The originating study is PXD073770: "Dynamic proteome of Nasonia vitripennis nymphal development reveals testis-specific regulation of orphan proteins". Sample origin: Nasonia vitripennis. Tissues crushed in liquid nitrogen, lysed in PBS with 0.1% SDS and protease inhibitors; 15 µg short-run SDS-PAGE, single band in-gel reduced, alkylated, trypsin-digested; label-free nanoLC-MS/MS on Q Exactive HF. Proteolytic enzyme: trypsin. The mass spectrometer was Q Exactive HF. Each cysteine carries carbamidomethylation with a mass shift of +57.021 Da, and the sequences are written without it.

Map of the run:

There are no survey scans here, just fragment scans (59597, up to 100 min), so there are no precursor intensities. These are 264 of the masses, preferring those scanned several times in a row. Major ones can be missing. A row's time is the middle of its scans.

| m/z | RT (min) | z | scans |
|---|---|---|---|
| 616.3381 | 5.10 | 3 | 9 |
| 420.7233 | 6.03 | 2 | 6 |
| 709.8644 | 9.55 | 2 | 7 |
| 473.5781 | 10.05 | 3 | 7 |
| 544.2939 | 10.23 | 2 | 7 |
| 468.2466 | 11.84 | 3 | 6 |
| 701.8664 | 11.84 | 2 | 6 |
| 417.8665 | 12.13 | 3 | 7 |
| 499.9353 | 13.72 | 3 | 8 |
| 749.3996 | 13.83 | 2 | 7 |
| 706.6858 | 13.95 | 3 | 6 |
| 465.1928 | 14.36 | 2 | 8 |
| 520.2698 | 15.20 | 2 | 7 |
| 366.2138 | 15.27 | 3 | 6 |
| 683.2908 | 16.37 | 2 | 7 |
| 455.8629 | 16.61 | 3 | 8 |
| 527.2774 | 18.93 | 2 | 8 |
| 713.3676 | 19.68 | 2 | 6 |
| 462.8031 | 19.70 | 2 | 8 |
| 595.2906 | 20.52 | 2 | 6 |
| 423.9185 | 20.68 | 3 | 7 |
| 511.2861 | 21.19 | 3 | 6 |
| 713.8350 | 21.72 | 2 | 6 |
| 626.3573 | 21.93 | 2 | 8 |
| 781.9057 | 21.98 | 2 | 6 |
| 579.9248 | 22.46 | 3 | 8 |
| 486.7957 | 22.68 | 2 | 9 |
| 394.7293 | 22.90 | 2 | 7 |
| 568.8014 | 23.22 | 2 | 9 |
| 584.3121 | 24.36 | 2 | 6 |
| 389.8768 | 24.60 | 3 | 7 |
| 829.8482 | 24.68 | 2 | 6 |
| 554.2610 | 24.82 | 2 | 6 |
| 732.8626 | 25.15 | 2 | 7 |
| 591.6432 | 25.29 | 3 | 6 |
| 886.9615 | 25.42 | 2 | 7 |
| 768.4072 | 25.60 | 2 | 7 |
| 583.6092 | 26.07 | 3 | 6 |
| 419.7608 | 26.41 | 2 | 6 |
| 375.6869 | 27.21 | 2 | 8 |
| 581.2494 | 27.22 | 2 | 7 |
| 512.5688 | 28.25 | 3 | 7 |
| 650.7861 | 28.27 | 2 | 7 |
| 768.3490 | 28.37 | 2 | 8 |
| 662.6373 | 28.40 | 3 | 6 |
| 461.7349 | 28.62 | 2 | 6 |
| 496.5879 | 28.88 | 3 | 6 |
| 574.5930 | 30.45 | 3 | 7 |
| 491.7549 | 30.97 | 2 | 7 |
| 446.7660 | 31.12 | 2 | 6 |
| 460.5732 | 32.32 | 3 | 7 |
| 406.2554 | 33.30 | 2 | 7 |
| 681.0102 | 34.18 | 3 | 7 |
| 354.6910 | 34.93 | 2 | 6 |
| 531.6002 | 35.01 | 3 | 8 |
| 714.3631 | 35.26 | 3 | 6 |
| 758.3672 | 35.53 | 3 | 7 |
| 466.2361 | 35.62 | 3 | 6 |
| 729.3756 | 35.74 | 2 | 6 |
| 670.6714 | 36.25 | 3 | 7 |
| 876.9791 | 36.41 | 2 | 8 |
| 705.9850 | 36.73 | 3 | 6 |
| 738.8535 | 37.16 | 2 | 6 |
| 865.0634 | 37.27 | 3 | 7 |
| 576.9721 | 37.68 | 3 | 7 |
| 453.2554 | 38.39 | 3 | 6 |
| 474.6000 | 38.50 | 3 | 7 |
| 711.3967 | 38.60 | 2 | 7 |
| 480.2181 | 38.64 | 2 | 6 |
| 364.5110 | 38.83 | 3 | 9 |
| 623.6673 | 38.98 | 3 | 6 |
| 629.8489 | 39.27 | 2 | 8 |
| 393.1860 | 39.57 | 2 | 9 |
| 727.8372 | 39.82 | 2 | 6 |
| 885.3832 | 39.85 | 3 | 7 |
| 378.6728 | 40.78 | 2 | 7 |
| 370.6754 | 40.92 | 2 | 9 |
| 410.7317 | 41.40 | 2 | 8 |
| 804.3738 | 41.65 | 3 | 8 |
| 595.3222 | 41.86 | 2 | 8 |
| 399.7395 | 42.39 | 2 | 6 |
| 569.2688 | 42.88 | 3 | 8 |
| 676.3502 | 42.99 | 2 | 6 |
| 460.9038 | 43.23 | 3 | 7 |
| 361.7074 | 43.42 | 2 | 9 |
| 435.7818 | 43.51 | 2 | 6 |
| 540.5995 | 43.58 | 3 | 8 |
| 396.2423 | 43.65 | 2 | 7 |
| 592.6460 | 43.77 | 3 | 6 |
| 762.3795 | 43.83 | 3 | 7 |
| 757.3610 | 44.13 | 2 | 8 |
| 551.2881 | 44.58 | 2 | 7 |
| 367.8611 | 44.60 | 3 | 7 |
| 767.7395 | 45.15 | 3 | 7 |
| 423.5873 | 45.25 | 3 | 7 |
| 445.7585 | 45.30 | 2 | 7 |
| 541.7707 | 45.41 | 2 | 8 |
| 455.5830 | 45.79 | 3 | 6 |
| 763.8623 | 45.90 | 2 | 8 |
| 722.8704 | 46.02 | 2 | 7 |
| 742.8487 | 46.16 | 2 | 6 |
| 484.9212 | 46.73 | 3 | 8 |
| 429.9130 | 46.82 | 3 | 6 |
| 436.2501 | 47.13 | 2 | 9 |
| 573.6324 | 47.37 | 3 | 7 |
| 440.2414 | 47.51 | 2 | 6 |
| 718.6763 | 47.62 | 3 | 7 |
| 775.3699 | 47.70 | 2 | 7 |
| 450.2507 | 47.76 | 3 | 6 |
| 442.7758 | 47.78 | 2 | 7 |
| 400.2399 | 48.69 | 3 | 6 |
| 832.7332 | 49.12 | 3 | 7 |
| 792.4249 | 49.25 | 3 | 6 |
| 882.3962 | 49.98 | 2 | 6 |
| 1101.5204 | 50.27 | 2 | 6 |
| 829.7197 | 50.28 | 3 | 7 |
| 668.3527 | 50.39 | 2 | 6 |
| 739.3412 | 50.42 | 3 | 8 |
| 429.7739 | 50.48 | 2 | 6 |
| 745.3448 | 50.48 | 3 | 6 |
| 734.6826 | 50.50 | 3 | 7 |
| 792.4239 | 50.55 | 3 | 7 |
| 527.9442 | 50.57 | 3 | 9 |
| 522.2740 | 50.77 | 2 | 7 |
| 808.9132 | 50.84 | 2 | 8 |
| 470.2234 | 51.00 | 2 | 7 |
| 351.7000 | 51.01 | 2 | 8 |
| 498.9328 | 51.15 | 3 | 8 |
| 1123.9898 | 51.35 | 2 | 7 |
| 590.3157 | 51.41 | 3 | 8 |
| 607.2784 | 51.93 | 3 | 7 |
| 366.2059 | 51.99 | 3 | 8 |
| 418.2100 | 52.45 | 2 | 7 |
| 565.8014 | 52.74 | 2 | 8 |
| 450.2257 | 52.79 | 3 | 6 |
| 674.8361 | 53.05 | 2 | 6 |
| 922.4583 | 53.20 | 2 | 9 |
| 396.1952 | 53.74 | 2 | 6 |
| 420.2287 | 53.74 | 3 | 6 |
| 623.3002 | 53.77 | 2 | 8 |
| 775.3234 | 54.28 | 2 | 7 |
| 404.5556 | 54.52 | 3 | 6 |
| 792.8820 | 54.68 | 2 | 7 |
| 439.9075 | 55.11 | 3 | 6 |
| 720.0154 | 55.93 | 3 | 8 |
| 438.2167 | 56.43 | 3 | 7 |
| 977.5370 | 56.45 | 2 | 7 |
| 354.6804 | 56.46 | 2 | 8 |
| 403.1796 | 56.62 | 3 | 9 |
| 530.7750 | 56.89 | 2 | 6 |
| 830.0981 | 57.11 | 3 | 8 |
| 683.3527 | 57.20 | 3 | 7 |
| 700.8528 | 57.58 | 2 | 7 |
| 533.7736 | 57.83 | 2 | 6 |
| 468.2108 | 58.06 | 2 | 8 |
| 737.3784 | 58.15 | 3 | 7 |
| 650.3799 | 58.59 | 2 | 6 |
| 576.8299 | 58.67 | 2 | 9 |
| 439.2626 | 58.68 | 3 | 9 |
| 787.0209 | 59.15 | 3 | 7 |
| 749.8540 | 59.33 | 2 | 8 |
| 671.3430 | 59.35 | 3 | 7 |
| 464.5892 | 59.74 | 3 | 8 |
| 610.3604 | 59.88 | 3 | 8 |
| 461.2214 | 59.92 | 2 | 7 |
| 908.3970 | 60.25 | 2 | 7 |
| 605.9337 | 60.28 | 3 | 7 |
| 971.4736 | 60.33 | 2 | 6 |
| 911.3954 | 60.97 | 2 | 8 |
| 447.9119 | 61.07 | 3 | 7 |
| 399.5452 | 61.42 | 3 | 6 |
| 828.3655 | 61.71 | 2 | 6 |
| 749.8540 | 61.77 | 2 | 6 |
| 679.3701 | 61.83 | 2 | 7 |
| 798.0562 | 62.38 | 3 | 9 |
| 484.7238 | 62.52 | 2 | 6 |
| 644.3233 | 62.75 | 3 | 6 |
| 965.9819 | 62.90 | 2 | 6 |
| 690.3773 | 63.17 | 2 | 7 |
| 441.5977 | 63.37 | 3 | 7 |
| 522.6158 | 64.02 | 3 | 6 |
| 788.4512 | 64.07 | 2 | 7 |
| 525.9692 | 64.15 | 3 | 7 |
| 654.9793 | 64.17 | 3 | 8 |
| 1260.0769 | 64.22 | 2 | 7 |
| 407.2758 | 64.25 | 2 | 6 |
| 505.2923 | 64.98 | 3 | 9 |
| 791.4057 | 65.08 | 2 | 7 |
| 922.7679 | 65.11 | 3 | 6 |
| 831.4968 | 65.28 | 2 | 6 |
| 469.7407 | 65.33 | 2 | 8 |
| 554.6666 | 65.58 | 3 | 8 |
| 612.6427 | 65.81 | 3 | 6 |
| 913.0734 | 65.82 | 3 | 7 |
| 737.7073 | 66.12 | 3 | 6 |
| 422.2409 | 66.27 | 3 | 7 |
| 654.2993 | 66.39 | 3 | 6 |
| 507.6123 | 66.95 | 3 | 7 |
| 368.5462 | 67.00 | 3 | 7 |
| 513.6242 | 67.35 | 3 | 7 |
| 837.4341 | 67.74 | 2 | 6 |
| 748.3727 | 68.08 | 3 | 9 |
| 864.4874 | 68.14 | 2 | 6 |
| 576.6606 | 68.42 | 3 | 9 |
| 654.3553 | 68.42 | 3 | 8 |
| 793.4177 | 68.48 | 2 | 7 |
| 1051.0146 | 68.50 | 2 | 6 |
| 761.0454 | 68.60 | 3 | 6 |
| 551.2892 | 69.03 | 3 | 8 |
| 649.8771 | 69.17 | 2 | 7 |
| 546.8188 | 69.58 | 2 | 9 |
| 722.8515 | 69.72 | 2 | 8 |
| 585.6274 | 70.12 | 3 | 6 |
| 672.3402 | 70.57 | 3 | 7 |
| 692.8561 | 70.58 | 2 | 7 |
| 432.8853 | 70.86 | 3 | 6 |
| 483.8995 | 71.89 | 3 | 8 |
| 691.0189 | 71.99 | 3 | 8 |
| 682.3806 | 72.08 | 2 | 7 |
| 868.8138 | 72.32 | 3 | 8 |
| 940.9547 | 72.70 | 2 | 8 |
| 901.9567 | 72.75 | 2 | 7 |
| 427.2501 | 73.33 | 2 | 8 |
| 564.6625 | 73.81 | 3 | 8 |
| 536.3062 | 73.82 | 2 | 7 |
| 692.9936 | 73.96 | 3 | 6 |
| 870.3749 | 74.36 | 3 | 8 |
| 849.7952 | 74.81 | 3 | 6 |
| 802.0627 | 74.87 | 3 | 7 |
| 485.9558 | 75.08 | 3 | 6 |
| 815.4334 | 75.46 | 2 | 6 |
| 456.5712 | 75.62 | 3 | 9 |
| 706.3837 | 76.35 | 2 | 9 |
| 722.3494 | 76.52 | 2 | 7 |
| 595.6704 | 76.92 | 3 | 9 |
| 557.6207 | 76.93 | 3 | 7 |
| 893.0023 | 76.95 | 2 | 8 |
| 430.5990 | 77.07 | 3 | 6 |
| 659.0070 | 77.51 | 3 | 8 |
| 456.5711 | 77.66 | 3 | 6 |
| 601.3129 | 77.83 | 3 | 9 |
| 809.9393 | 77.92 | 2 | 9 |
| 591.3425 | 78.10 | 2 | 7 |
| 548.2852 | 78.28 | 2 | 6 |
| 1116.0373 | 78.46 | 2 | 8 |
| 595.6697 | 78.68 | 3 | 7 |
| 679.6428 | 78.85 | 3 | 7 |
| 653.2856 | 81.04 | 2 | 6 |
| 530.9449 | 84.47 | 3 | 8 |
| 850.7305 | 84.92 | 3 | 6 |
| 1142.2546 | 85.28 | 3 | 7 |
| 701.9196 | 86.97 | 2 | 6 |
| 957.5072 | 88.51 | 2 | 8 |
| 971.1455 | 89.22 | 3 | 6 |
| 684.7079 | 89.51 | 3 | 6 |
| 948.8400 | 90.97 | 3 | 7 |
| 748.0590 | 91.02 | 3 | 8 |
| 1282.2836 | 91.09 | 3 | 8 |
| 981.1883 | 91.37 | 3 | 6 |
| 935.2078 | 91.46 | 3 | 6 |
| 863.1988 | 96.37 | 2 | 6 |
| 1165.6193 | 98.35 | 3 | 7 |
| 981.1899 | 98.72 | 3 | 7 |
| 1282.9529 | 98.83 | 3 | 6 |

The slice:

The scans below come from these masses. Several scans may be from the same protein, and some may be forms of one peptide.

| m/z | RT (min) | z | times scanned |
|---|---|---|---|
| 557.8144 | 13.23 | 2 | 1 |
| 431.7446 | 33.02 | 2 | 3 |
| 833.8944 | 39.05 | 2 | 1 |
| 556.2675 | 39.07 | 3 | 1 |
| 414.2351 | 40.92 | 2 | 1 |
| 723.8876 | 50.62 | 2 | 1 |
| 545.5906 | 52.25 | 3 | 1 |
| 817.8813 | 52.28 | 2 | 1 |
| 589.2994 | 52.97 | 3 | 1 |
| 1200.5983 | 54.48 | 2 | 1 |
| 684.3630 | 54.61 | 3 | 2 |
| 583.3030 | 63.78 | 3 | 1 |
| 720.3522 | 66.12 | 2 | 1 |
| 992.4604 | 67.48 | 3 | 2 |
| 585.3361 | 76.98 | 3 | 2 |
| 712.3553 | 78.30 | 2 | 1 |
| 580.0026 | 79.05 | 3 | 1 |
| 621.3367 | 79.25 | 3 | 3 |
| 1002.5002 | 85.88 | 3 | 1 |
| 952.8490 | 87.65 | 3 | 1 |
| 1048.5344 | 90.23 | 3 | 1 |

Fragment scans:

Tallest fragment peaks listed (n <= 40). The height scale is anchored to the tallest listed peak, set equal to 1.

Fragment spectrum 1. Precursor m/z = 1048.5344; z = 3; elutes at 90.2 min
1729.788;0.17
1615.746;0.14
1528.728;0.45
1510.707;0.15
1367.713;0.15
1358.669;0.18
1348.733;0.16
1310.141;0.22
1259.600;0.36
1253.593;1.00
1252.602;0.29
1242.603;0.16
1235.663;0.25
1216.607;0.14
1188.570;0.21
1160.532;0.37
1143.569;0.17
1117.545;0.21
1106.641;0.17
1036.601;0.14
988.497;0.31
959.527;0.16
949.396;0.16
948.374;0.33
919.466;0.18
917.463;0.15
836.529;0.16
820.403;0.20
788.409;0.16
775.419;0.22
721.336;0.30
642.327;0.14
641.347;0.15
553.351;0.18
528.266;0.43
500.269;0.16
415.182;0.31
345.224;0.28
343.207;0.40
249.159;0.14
What it could be:
  GQLNAAFQQALSASDLGLVVLVCDNTDPAR	possible
Peaks accounted for: 343.207 [y3] | 948.374 [y8] | 1160.532 [y10] | 1259.600 [y11] | 1358.669 [y12]
Another precursor seems to contribute: VLDVACGTGVDSTMLLEEGFEVVSVDASDK/3 at m/z 1048.16, with 721.336 [y7] | 820.403 [y8] | 919.466 [y9] | 1252.602 [y12]

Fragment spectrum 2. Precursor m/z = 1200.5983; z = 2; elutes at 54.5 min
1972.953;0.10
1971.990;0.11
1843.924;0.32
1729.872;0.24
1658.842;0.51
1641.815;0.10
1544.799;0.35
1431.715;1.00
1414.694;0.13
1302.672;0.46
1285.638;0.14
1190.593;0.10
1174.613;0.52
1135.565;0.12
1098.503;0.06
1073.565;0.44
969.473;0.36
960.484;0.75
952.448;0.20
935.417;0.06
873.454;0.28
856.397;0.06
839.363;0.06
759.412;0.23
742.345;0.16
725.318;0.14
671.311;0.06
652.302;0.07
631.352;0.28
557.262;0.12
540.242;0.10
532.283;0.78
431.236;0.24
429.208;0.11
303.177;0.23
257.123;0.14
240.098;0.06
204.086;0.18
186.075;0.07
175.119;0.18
What it could be:
  ATQQQNANIEQTLSNQVTQQR	confident
Peaks accounted for: 175.119 [y1] | 257.123 [int. QQ] | 303.177 [y2] | 429.208 [b4] | 431.236 [y3] | 532.283 [y4] | 540.242 [b5-17] | 557.262 [b5] | 631.352 [y5] | 671.311 [b6] | 725.318 [b7-17] | 742.345 [b7] | 759.412 [y6] | 839.363 [b8-17] | 856.397 [b8] | 873.454 [y7] | 952.448 [b9-17] | 960.484 [y8] | 969.473 [b9] | 1073.565 [y9] | 1174.613 [y10] | 1285.638 [y11-17] | 1302.672 [y11] | 1414.694 [y12-17] | 1431.715 [y12] | 1544.799 [y13] | 1658.842 [y14] | 1729.872 [y15] | 1843.924 [y16] | 1971.990 [y17]

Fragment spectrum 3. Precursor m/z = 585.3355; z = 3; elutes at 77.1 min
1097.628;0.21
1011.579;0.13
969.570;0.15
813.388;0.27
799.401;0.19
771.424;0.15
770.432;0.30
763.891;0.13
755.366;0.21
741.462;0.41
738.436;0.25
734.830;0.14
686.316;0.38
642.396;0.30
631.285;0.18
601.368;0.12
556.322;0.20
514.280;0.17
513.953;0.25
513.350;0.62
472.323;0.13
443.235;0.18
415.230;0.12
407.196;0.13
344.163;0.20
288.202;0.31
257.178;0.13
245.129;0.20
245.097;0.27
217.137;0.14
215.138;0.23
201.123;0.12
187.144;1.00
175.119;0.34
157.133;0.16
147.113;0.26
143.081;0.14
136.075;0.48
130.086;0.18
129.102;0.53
What it could be:
  TIPM[Oxidation]VVQDIVEPLKR	confident
Peaks accounted for: 175.119 [y1] | 187.144 [a2] | 215.138 [b2] | 257.178 [y4^2] | 344.163 [int. PM[Oxidation]V] | 443.235 [int. PM[Oxidation]VV] | 513.350 [y4] | 513.953 [y13^3] | 642.396 [y5] | 686.316 [int. PM[Oxidation]VVQD] | 738.436 [y13-64^2] | 741.462 [y6] | 770.432 [y13^2] | 969.570 [y8] | 1097.628 [y9]

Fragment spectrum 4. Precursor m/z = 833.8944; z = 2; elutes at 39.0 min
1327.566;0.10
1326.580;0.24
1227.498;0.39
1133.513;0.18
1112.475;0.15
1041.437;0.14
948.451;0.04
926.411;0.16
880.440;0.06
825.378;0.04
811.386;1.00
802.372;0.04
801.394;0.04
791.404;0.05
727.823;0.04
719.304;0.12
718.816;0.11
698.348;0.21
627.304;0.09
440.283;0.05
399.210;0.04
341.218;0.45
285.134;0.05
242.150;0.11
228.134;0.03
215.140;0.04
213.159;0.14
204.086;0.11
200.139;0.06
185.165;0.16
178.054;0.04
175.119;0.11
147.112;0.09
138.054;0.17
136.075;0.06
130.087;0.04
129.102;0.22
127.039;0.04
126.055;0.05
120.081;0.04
What it could be:
  VLQVDADDPSPMSHR	confident
Peaks accounted for: 175.119 [y1] | 185.165 [a2] | 200.139 [int. QV-28] | 213.159 [b2] | 228.134 [int. QV] | 242.150 [int. LQ] | 341.218 [b3] | 399.210 [y3] | 440.283 [b4] | 627.304 [y5] | 718.816 [y13-18^2] | 719.304 [y13-17^2] | 727.823 [y13^2] | 811.386 [y7] | 825.378 [precursor-17^2] | 926.411 [y8] | 1041.437 [y9] | 1112.475 [y10] | 1227.498 [y11] | 1326.580 [y12]

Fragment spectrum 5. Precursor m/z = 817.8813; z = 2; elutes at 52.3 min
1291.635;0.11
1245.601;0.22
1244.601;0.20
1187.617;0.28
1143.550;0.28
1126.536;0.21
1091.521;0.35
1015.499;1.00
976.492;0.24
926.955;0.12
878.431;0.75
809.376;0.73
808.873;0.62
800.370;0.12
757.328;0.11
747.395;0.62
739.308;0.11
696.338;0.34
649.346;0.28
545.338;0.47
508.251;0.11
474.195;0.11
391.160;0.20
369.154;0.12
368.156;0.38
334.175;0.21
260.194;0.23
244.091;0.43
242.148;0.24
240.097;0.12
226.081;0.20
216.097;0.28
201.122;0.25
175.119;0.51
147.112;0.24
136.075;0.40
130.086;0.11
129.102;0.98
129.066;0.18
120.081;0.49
What it could be:
  ENFTQHMSDISGIR	confident
Peaks accounted for: 120.081 [immonium F] | 175.119 [y1] | 201.122 [int. IS] | 216.097 [a2] | 226.081 [b2-18] | 244.091 [b2] | 391.160 [b3] | 474.195 [b4-18] | 508.251 [y9^2] | 545.338 [y5] | 696.338 [y12^2] | 739.308 [b6-18] | 747.395 [y7] | 757.328 [b6] | 808.873 [precursor-18^2] | 809.376 [precursor-18^2 isotope] | 878.431 [y8] | 1015.499 [y9] | 1126.536 [y10-17] | 1143.550 [y10] | 1244.601 [y11] | 1245.601 [y11 isotope]

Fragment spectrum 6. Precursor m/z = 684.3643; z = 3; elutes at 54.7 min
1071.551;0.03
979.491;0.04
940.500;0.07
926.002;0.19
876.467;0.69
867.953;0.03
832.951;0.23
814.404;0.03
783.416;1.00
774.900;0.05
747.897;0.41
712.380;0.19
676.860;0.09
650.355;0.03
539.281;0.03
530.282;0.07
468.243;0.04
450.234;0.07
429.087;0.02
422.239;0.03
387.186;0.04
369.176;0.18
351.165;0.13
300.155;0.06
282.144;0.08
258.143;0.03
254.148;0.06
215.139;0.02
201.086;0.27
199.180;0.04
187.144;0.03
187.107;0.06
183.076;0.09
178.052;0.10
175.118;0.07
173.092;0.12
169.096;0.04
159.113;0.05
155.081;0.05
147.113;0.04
What it could be:
  EAVSVAAANAARPALEHAFR	confident
Peaks accounted for: 159.113 [int. VS-28] | 169.096 [int. PA] | 173.092 [a2] | 175.118 [y1] | 183.076 [b2-18] | 187.107 [int. VS] | 201.086 [b2] | 258.143 [int. AVS] | 282.144 [b3-18] | 300.155 [b3] | 369.176 [b4-18] | 387.186 [b4] | 468.243 [b5-18] | 530.282 [y4] | 539.281 [b6-18] | 676.860 [y12^2] | 712.380 [y13^2] | 747.897 [y14^2] | 774.900 [y15-17^2] | 783.416 [y15^2] | 832.951 [y16^2] | 867.953 [y17-17^2] | 876.467 [y17^2] | 926.002 [y18^2] | 940.500 [y8]

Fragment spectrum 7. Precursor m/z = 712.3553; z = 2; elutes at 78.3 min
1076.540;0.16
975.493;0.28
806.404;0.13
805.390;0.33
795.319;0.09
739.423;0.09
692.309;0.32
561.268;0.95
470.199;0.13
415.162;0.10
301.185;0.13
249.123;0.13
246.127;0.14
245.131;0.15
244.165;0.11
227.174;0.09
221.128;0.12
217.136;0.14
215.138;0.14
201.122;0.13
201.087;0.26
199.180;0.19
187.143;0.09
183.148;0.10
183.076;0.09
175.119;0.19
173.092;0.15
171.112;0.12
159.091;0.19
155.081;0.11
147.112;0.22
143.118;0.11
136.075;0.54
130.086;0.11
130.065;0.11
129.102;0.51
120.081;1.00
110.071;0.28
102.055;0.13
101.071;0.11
What it could be:
  EAFTGILMPGMEK	confident
Peaks accounted for: 102.055 [a1] | 120.081 [immonium F] | 129.102 [y1-18] | 130.086 [y1-17] | 143.118 [int. GI-28] | 147.112 [y1] | 155.081 [int. PG] | 171.112 [int. GI] | 173.092 [a2] | 183.076 [b2-18] | 199.180 [int. IL-28] | 201.087 [b2] | 217.136 [int. LM-28] | 221.128 [int. FT-28] | 227.174 [int. IL] | 245.131 [int. LM] | 249.123 [int. FT] | 415.162 [int. PGME] | 561.268 [y5] | 692.309 [y6] | 805.390 [y7] | 975.493 [y9] | 1076.540 [y10]

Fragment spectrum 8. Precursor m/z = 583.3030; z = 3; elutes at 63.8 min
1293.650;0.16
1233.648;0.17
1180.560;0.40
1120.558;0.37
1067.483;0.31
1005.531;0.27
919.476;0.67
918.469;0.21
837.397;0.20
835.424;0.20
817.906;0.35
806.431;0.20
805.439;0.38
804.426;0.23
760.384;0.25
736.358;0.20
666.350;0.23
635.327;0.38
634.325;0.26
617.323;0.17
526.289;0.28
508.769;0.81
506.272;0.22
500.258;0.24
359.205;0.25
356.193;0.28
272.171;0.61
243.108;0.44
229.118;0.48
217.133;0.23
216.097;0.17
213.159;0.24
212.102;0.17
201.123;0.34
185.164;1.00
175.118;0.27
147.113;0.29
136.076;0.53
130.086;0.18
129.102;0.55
What it could be:
  IDASQIDGIVKDNMTK	confident
Peaks accounted for: 129.102 [y1-18] | 130.086 [y1-17] | 147.113 [y1] | 201.123 [a2] | 229.118 [b2] | 617.323 [y11^2] | 736.358 [y6] | 760.384 [y14^2] | 817.906 [y15^2] | 835.424 [y7] | 1005.531 [y9] | 1120.558 [y10] | 1233.648 [y11]
Another precursor seems to contribute: FPNGLQFPSR/2 at m/z 581.80, with 175.118 [y1] | 506.272 [y4] | 634.325 [y5] | 804.426 [y7] | 918.469 [y8]

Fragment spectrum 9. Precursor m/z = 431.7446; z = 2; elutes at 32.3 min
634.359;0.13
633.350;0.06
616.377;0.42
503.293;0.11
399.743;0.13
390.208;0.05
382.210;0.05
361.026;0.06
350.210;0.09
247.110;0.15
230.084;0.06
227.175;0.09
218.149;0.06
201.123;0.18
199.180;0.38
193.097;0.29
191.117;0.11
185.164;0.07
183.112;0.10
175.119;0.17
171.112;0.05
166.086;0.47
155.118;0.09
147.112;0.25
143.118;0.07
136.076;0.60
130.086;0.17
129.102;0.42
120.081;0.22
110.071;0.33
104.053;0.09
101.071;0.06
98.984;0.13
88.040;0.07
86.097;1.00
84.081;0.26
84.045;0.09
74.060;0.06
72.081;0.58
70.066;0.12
What it could be:
  VM[Oxidation]LLTNR	probable
Peaks accounted for: 72.081 [immonium V] | 74.060 [immonium T] | 86.097 [immonium L/I] | 104.053 [immonium M] | 175.119 [y1] | 183.112 [b2-64] | 247.110 [b2] | 350.210 [y6-64^2] | 382.210 [y6^2] | 390.208 [y3] | 399.743 [precursor-64^2] | 503.293 [y4] | 616.377 [y5]

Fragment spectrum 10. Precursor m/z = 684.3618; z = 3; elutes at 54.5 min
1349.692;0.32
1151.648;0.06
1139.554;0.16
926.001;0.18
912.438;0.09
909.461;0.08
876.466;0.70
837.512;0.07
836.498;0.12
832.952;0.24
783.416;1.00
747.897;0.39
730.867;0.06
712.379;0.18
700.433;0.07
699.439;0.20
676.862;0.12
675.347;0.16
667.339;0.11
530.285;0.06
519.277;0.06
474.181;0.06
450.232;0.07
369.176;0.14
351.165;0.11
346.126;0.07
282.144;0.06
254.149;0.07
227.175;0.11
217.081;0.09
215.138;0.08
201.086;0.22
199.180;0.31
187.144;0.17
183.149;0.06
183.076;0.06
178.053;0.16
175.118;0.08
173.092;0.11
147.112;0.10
The same precursor as scan 6 and at about the same time. Shared peaks include that scan's y4, y12^2, y13^2, y14^2, y15^2, y16^2, y17^2 and y18^2.
What it could be:
  EAVSVAAANAARPALEHAFR	probable
Peaks accounted for: 173.092 [a2] | 175.118 [y1] | 183.076 [b2-18] | 201.086 [b2] | 282.144 [b3-18] | 369.176 [b4-18] | 530.285 [y4] | 676.862 [y12^2] | 712.379 [y13^2] | 747.897 [y14^2] | 783.416 [y15^2] | 832.952 [y16^2] | 876.466 [y17^2] | 926.001 [y18^2]
Another precursor seems to contribute: ILTDEQPLTEYNIDEKK/3 at m/z 683.68, with 147.112 [y1] | 227.175 [b2] | 519.277 [y4] | 909.461 [y7] | 1139.554 [y9] | 1349.692 [y11]

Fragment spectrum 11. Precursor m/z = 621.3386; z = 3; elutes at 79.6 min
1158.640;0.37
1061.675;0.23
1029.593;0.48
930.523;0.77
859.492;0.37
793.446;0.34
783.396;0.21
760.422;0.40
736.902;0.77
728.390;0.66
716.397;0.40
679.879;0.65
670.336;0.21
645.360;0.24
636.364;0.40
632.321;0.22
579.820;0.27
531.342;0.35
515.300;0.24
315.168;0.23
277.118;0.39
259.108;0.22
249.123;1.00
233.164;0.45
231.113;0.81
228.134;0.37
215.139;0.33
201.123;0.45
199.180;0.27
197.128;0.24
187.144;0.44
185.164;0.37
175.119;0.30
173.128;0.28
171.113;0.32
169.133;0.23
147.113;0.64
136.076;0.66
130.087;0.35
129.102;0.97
What it could be:
  EFLNSLEVAVKENIEK	probable
Peaks accounted for: 129.102 [y1-18] | 130.087 [y1-17] | 147.113 [y1] | 171.113 [int. VA] | 173.128 [int. SL-28] | 201.123 [int. SL] | 228.134 [int. LN] | 249.123 [a2] | 259.108 [b2-18] | 277.118 [b2] | 315.168 [int. LNS] | 515.300 [y9^2] | 579.820 [y10^2] | 632.321 [y5] | 636.364 [y11^2] | 679.879 [y12^2] | 736.902 [y13^2] | 760.422 [y6] | 793.446 [y14^2] | 859.492 [y7] | 930.523 [y8] | 1029.593 [y9] | 1158.640 [y10]

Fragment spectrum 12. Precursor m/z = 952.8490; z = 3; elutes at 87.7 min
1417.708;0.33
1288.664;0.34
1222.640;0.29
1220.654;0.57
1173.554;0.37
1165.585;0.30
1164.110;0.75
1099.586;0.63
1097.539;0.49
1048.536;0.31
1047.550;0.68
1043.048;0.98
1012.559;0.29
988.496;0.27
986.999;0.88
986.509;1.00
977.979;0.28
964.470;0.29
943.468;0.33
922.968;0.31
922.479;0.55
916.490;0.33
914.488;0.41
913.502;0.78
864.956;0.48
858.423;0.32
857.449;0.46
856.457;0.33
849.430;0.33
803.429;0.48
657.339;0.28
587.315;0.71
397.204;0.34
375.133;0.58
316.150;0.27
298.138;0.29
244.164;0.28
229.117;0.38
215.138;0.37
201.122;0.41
What it could be:
  LDSVLELIQDQQQEISELRIEVTR via the M+2 peak	probable
Peaks accounted for: 201.122 [a2] | 229.117 [b2] | 298.138 [b3-18] | 316.150 [b3] | 397.204 [b4-18] | 657.339 [b6] | 856.457 [y14-17^2] | 864.956 [y14^2] | 922.479 [y15^2] | 977.979 [y16-17^2] | 986.509 [y16^2] | 1043.048 [y17^2] | 1099.586 [y18^2] | 1164.110 [y19^2] | 1220.654 [y20^2]

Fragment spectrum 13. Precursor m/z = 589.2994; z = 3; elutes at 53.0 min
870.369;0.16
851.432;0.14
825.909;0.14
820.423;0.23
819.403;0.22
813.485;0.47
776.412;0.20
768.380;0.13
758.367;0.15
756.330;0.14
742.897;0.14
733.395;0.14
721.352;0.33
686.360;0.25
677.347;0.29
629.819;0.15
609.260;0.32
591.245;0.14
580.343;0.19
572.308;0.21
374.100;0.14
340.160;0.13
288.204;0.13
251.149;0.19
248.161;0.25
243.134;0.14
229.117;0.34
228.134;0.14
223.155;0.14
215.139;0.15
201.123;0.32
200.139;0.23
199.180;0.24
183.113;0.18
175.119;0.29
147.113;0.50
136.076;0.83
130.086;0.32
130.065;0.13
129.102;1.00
What it could be:
  IDASQIDGIVKDNM[Oxidation]TK via the M+2 peak	likely
Peaks accounted for: 129.102 [y1-18] | 130.086 [y1-17] | 147.113 [y1] | 201.123 [a2] | 229.117 [b2] | 248.161 [y2] | 768.380 [y14^2] | 825.909 [y15^2] | 851.432 [y7]

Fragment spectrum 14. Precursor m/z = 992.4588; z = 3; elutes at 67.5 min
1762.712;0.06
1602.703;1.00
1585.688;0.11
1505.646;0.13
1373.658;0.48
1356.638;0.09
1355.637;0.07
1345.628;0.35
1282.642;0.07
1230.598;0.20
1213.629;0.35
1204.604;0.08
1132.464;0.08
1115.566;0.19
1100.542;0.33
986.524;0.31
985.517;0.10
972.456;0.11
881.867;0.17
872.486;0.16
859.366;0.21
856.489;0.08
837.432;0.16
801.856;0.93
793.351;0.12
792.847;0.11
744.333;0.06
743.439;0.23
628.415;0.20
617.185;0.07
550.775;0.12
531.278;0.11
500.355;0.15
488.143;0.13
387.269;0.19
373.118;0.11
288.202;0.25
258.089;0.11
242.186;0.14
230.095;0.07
What it could be:
  LKPTSESLEDLCPCDDENEDQLVIR	confident
Peaks accounted for: 230.095 [int. CP-28] | 242.186 [b2] | 258.089 [int. CP] | 288.202 [y2] | 373.118 [int. PCD] | 387.269 [y3] | 488.143 [int. PCDD] | 500.355 [y4] | 550.775 [b10^2] | 617.185 [int. PCDDE] | 628.415 [y5] | 743.439 [y6] | 792.847 [y13-18^2] | 793.351 [y13-17^2] | 801.856 [y13^2] | 872.486 [y7] | 881.867 [y14^2] | 985.517 [b9] | 986.524 [y8] | 1100.542 [b10] | 1115.566 [y9] | 1213.629 [b11] | 1230.598 [y10] | 1345.628 [y11] | 1355.637 [b12-18] | 1356.638 [b12-17] | 1373.658 [b12] | 1505.646 [y12] | 1585.688 [y13-17] | 1602.703 [y13]

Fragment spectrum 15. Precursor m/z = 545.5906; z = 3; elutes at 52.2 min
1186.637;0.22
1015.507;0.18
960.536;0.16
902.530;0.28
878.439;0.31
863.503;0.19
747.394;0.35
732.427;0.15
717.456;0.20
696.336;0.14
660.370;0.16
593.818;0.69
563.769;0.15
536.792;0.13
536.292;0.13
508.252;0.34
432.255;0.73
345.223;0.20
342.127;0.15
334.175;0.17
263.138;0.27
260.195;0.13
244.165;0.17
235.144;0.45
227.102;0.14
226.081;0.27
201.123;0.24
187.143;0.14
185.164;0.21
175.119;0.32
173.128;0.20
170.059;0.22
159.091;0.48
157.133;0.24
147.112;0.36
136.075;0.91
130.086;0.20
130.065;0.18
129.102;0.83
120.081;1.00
The same neutral mass as scan 5, at another charge and at about the same time. The peaks in common include scan 5's y1, y7, y8, y9, y9^2 and y12^2.
What it could be:
  ENFTQHMSDISGIR	confident
Peaks accounted for: 120.081 [immonium F] | 175.119 [y1] | 226.081 [b2-18] | 345.223 [y3] | 432.255 [y4] | 508.252 [y9^2] | 563.769 [y10-17^2] | 660.370 [y6] | 696.336 [y12^2] | 747.394 [y7] | 878.439 [y8] | 1015.507 [y9]
Another precursor seems to contribute: VYALPEDITEVKQK/3 at m/z 544.97, with 147.112 [y1] | 263.138 [b2] | 334.175 [b3] | 732.427 [y6] | 960.536 [y8] | 1186.637 [y10]

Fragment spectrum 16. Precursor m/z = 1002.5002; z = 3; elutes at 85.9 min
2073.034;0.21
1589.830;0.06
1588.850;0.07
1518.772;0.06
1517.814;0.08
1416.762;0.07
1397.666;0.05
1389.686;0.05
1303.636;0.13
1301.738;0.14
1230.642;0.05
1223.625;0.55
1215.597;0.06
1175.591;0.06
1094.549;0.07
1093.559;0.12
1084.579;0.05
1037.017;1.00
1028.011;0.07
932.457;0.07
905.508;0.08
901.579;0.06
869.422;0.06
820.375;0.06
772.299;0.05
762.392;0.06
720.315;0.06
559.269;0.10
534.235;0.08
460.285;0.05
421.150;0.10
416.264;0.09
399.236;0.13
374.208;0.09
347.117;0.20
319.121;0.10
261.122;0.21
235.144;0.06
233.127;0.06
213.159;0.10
What it could be:
  VIWCPYIPEEEATDGDEVSKLLALTR via the M+1 peak	probable
Peaks accounted for: 213.159 [b2] | 233.127 [int. PY-28] | 261.122 [int. PY] | 319.121 [int. WC-28] | 347.117 [int. WC] | 374.208 [int. PYI] | 399.236 [b3] | 421.150 [int. CPY] | 460.285 [y4] | 534.235 [int. CPYI] | 559.269 [b4] | 869.422 [y23^3] | 901.579 [y8] | 932.457 [b7] | 1028.011 [y19-18^2] | 1037.017 [y19^2] | 1093.559 [y20^2] | 1223.625 [y22^2] | 1301.738 [y12] | 1303.636 [y23^2] | 1416.762 [y13] | 1517.814 [y14] | 1588.850 [y15] | 2073.034 [y19]

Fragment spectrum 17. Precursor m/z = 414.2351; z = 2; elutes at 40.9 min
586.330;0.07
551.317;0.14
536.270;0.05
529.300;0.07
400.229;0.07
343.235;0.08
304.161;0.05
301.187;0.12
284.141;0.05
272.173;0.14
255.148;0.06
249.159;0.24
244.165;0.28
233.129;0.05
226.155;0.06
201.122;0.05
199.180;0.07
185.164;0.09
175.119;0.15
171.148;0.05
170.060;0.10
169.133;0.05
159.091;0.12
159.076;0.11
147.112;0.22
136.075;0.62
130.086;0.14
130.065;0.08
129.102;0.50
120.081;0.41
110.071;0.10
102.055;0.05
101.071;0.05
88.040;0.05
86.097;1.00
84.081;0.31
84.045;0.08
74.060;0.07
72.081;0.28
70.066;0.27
What it could be:
  YLAYGIK	possible
Peaks accounted for: 84.081 [immonium K-17] | 86.097 [immonium L/I] | 129.102 [y1-18] | 130.086 [y1-17] | 136.075 [immonium Y] | 147.112 [y1] | 249.159 [a2] | 551.317 [y5]

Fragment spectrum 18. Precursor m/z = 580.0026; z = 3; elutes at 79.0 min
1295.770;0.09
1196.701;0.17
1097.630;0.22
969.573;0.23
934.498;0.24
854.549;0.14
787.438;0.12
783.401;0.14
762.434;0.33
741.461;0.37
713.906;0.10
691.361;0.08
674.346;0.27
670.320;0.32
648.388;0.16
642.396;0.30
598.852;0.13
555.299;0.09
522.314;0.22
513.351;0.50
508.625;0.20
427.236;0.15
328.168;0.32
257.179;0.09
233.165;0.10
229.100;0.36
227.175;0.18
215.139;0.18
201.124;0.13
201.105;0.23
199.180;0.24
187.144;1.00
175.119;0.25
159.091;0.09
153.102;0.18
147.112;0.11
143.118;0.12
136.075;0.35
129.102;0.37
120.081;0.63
Against scan 3, this peptide measures about 16.00 Da lighter. Recurring here: scan 3's b2, y1, y4, y4^2, y5, y6, y8 and y9. Moved by the same mass, divided by the ion's charge: scan 3's y13^2 to 762.434, y13^3 to 508.625.
What it could be:
  TIPMVVQDIVEPLKR	confident
Peaks accounted for: 175.119 [y1] | 187.144 [a2] | 201.105 [int. PM-28] | 215.139 [b2] | 229.100 [int. PM] | 257.179 [y4^2] | 328.168 [int. PMV] | 427.236 [int. PMVV] | 508.625 [y13^3] | 513.351 [y4] | 555.299 [int. PMVVQ] | 598.852 [y10^2] | 642.396 [y5] | 648.388 [y11^2] | 670.320 [int. PMVVQD] | 713.906 [y12^2] | 741.461 [y6] | 762.434 [y13^2] | 854.549 [y7] | 969.573 [y8] | 1097.630 [y9] | 1196.701 [y10] | 1295.770 [y11]

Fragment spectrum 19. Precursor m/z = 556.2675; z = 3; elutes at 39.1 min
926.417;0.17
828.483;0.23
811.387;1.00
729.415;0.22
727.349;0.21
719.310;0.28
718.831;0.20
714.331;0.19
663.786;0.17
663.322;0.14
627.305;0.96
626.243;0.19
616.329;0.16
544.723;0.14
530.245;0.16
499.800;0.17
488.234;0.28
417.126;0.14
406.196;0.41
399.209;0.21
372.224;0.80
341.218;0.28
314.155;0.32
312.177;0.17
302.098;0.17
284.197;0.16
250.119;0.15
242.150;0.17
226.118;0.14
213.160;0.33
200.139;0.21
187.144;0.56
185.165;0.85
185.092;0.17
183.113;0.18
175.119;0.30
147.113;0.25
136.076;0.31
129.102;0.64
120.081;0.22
Same neutral mass as scan 4, at another charge and at about the same time. Shared peaks include that scan's b2, b3, y1, y3, y5, y7 and y8.
What it could be:
  VLQVDADDPSPMSHR	confident
Peaks accounted for: 175.119 [y1] | 185.092 [int. PS] | 185.165 [a2] | 213.160 [b2] | 242.150 [int. LQ] | 302.098 [int. DAD] | 312.177 [y2] | 314.155 [y5^2] | 341.218 [b3] | 399.209 [y3] | 406.196 [y7^2] | 417.126 [int. DADD] | 530.245 [y4] | 627.305 [y5] | 663.786 [y12^2] | 714.331 [y6] | 719.310 [y13-17^2] | 811.387 [y7] | 926.417 [y8]
Another precursor seems to contribute: LGIVLKPEDK/2 at m/z 556.34, with 147.113 [y1] | 284.197 [b3] | 488.234 [y4] | 616.329 [y5] | 729.415 [y6] | 828.483 [y7]

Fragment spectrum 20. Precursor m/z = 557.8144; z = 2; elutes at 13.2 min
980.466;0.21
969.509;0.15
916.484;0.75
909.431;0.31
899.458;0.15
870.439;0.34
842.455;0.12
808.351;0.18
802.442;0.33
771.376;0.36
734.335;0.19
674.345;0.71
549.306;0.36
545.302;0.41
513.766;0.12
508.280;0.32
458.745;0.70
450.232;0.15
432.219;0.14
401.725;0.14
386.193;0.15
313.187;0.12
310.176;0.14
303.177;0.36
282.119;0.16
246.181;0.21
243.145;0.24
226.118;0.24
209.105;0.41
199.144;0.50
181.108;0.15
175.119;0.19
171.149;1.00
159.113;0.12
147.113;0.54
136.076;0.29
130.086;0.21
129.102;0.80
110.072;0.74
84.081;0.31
What it could be:
  VVNKELEQR	confident
Peaks accounted for: 84.081 [immonium K-17] | 171.149 [a2] | 175.119 [y1] | 199.144 [b2] | 243.145 [int. NK] | 303.177 [y2] | 313.187 [b3] | 401.725 [y6^2] | 432.219 [y3] | 450.232 [y7-17^2] | 458.745 [y7^2] | 508.280 [y8^2] | 545.302 [y4] | 549.306 [precursor-17^2] | 674.345 [y5] | 802.442 [y6] | 899.458 [y7-17] | 916.484 [y7]

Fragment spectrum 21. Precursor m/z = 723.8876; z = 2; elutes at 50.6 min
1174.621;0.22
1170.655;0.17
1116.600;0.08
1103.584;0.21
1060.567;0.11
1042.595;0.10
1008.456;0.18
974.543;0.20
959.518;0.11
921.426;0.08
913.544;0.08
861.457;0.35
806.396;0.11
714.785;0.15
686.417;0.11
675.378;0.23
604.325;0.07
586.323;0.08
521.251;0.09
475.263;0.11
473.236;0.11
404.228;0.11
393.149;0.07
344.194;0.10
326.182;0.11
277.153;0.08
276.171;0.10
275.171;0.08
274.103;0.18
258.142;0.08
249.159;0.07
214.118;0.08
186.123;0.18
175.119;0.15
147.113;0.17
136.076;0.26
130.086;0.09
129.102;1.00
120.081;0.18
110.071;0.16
What it could be:
  GSKAELWSIAAASR	confident
Peaks accounted for: 175.119 [y1] | 214.118 [int. AAA] | 326.182 [b4-18] | 344.194 [b4] | 404.228 [y4] | 473.236 [b5] | 475.263 [y5] | 586.323 [b6] | 675.378 [y7] | 861.457 [y8] | 974.543 [y9] | 1103.584 [y10] | 1174.621 [y11]

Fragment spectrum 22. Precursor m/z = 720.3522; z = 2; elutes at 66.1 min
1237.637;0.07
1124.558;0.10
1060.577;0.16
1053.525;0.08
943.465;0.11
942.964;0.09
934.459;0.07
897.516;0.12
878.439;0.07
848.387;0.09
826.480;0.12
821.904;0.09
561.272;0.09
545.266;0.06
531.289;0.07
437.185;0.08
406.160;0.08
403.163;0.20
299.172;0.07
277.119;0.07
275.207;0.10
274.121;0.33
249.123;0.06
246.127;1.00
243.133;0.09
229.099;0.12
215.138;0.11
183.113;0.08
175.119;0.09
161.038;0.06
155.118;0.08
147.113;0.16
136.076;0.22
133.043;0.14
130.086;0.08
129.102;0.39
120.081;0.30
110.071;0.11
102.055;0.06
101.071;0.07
What it could be:
  EAFTGILM[Oxidation]PGMEK	probable
Peaks accounted for: 102.055 [a1] | 120.081 [immonium F] | 129.102 [y1-18] | 130.086 [y1-17] | 147.113 [y1] | 561.272 [y5] | 934.459 [y8]

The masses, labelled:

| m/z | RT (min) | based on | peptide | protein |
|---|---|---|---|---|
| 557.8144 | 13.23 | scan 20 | VVNKELEQR | Enhancer of mRNA-decapping protein 4 (A0A7M7QHE3) |
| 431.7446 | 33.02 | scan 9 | VM[Oxidation]LLTNR | Class II aldolase/adducin N-terminal domain-containing protein (A0A7M7QTU0) |
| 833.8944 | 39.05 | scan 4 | VLQVDADDPSPMSHR | Enhancer of mRNA-decapping protein 4 (A0A7M7QHE3) |
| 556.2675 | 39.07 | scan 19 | VLQVDADDPSPMSHR | Enhancer of mRNA-decapping protein 4 (A0A7M7QHE3) |
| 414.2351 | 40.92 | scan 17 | YLAYGIK (only a guess) | Enhancer of mRNA-decapping protein 4 (A0A7M7QHE3), if the peptide is right |
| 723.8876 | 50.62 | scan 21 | GSKAELWSIAAASR | Enhancer of mRNA-decapping protein 4 (A0A7M7QHE3) |
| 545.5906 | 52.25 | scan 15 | ENFTQHMSDISGIR | Enhancer of mRNA-decapping protein 4 (A0A7M7QHE3) |
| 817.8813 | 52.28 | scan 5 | ENFTQHMSDISGIR | Enhancer of mRNA-decapping protein 4 (A0A7M7QHE3) |
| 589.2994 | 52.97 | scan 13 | IDASQIDGIVKDNM[Oxidation]TK via the M+2 peak (uncertain) | Enhancer of mRNA-decapping protein 4 (A0A7M7QHE3), if the peptide is right |
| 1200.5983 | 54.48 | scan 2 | ATQQQNANIEQTLSNQVTQQR | Enhancer of mRNA-decapping protein 4 (A0A7M7QHE3) |
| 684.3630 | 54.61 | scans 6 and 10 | EAVSVAAANAARPALEHAFR | Enhancer of mRNA-decapping protein 4 (A0A7M7QHE3) |
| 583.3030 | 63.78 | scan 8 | IDASQIDGIVKDNMTK | Enhancer of mRNA-decapping protein 4 (A0A7M7QHE3) |
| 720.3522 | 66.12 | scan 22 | EAFTGILM[Oxidation]PGMEK | Enhancer of mRNA-decapping protein 4 (A0A7M7QHE3) |
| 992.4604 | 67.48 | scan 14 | LKPTSESLEDLCPCDDENEDQLVIR | Enhancer of mRNA-decapping protein 4 (A0A7M7QHE3) |
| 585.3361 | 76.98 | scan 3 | TIPM[Oxidation]VVQDIVEPLKR | Enhancer of mRNA-decapping protein 4 (A0A7M7QHE3) |
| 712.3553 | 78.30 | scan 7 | EAFTGILMPGMEK | Enhancer of mRNA-decapping protein 4 (A0A7M7QHE3) |
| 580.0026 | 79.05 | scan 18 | TIPMVVQDIVEPLKR | Enhancer of mRNA-decapping protein 4 (A0A7M7QHE3) |
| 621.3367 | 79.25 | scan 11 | EFLNSLEVAVKENIEK | Enhancer of mRNA-decapping protein 4 (A0A7M7QHE3) |
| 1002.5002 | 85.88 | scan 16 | VIWCPYIPEEEATDGDEVSKLLALTR via the M+1 peak | Enhancer of mRNA-decapping protein 4 (A0A7M7QHE3) |
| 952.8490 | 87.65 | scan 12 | LDSVLELIQDQQQEISELRIEVTR via the M+2 peak | Enhancer of mRNA-decapping protein 4 (A0A7M7QHE3) |
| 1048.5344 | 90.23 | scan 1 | GQLNAAFQQALSASDLGLVVLVCDNTDPAR (uncertain) | Enhancer of mRNA-decapping protein 4 (A0A7M7QHE3), if the peptide is right |

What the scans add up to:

- Scans 2, 3, 4, 5, 6, 7, 8, 10, 11, 12, 14, 15, 16, 18, 19, 20, 21 and 22: 13 peptides of Enhancer of mRNA-decapping protein 4 (A0A7M7QHE3). These scans cover residues 95-103, 152-206, 409-433, 679-702, 720-771, 775-790, 799-831 and 907-920 of its 1078 residues. Scans 1, 13 and 17 may belong here too.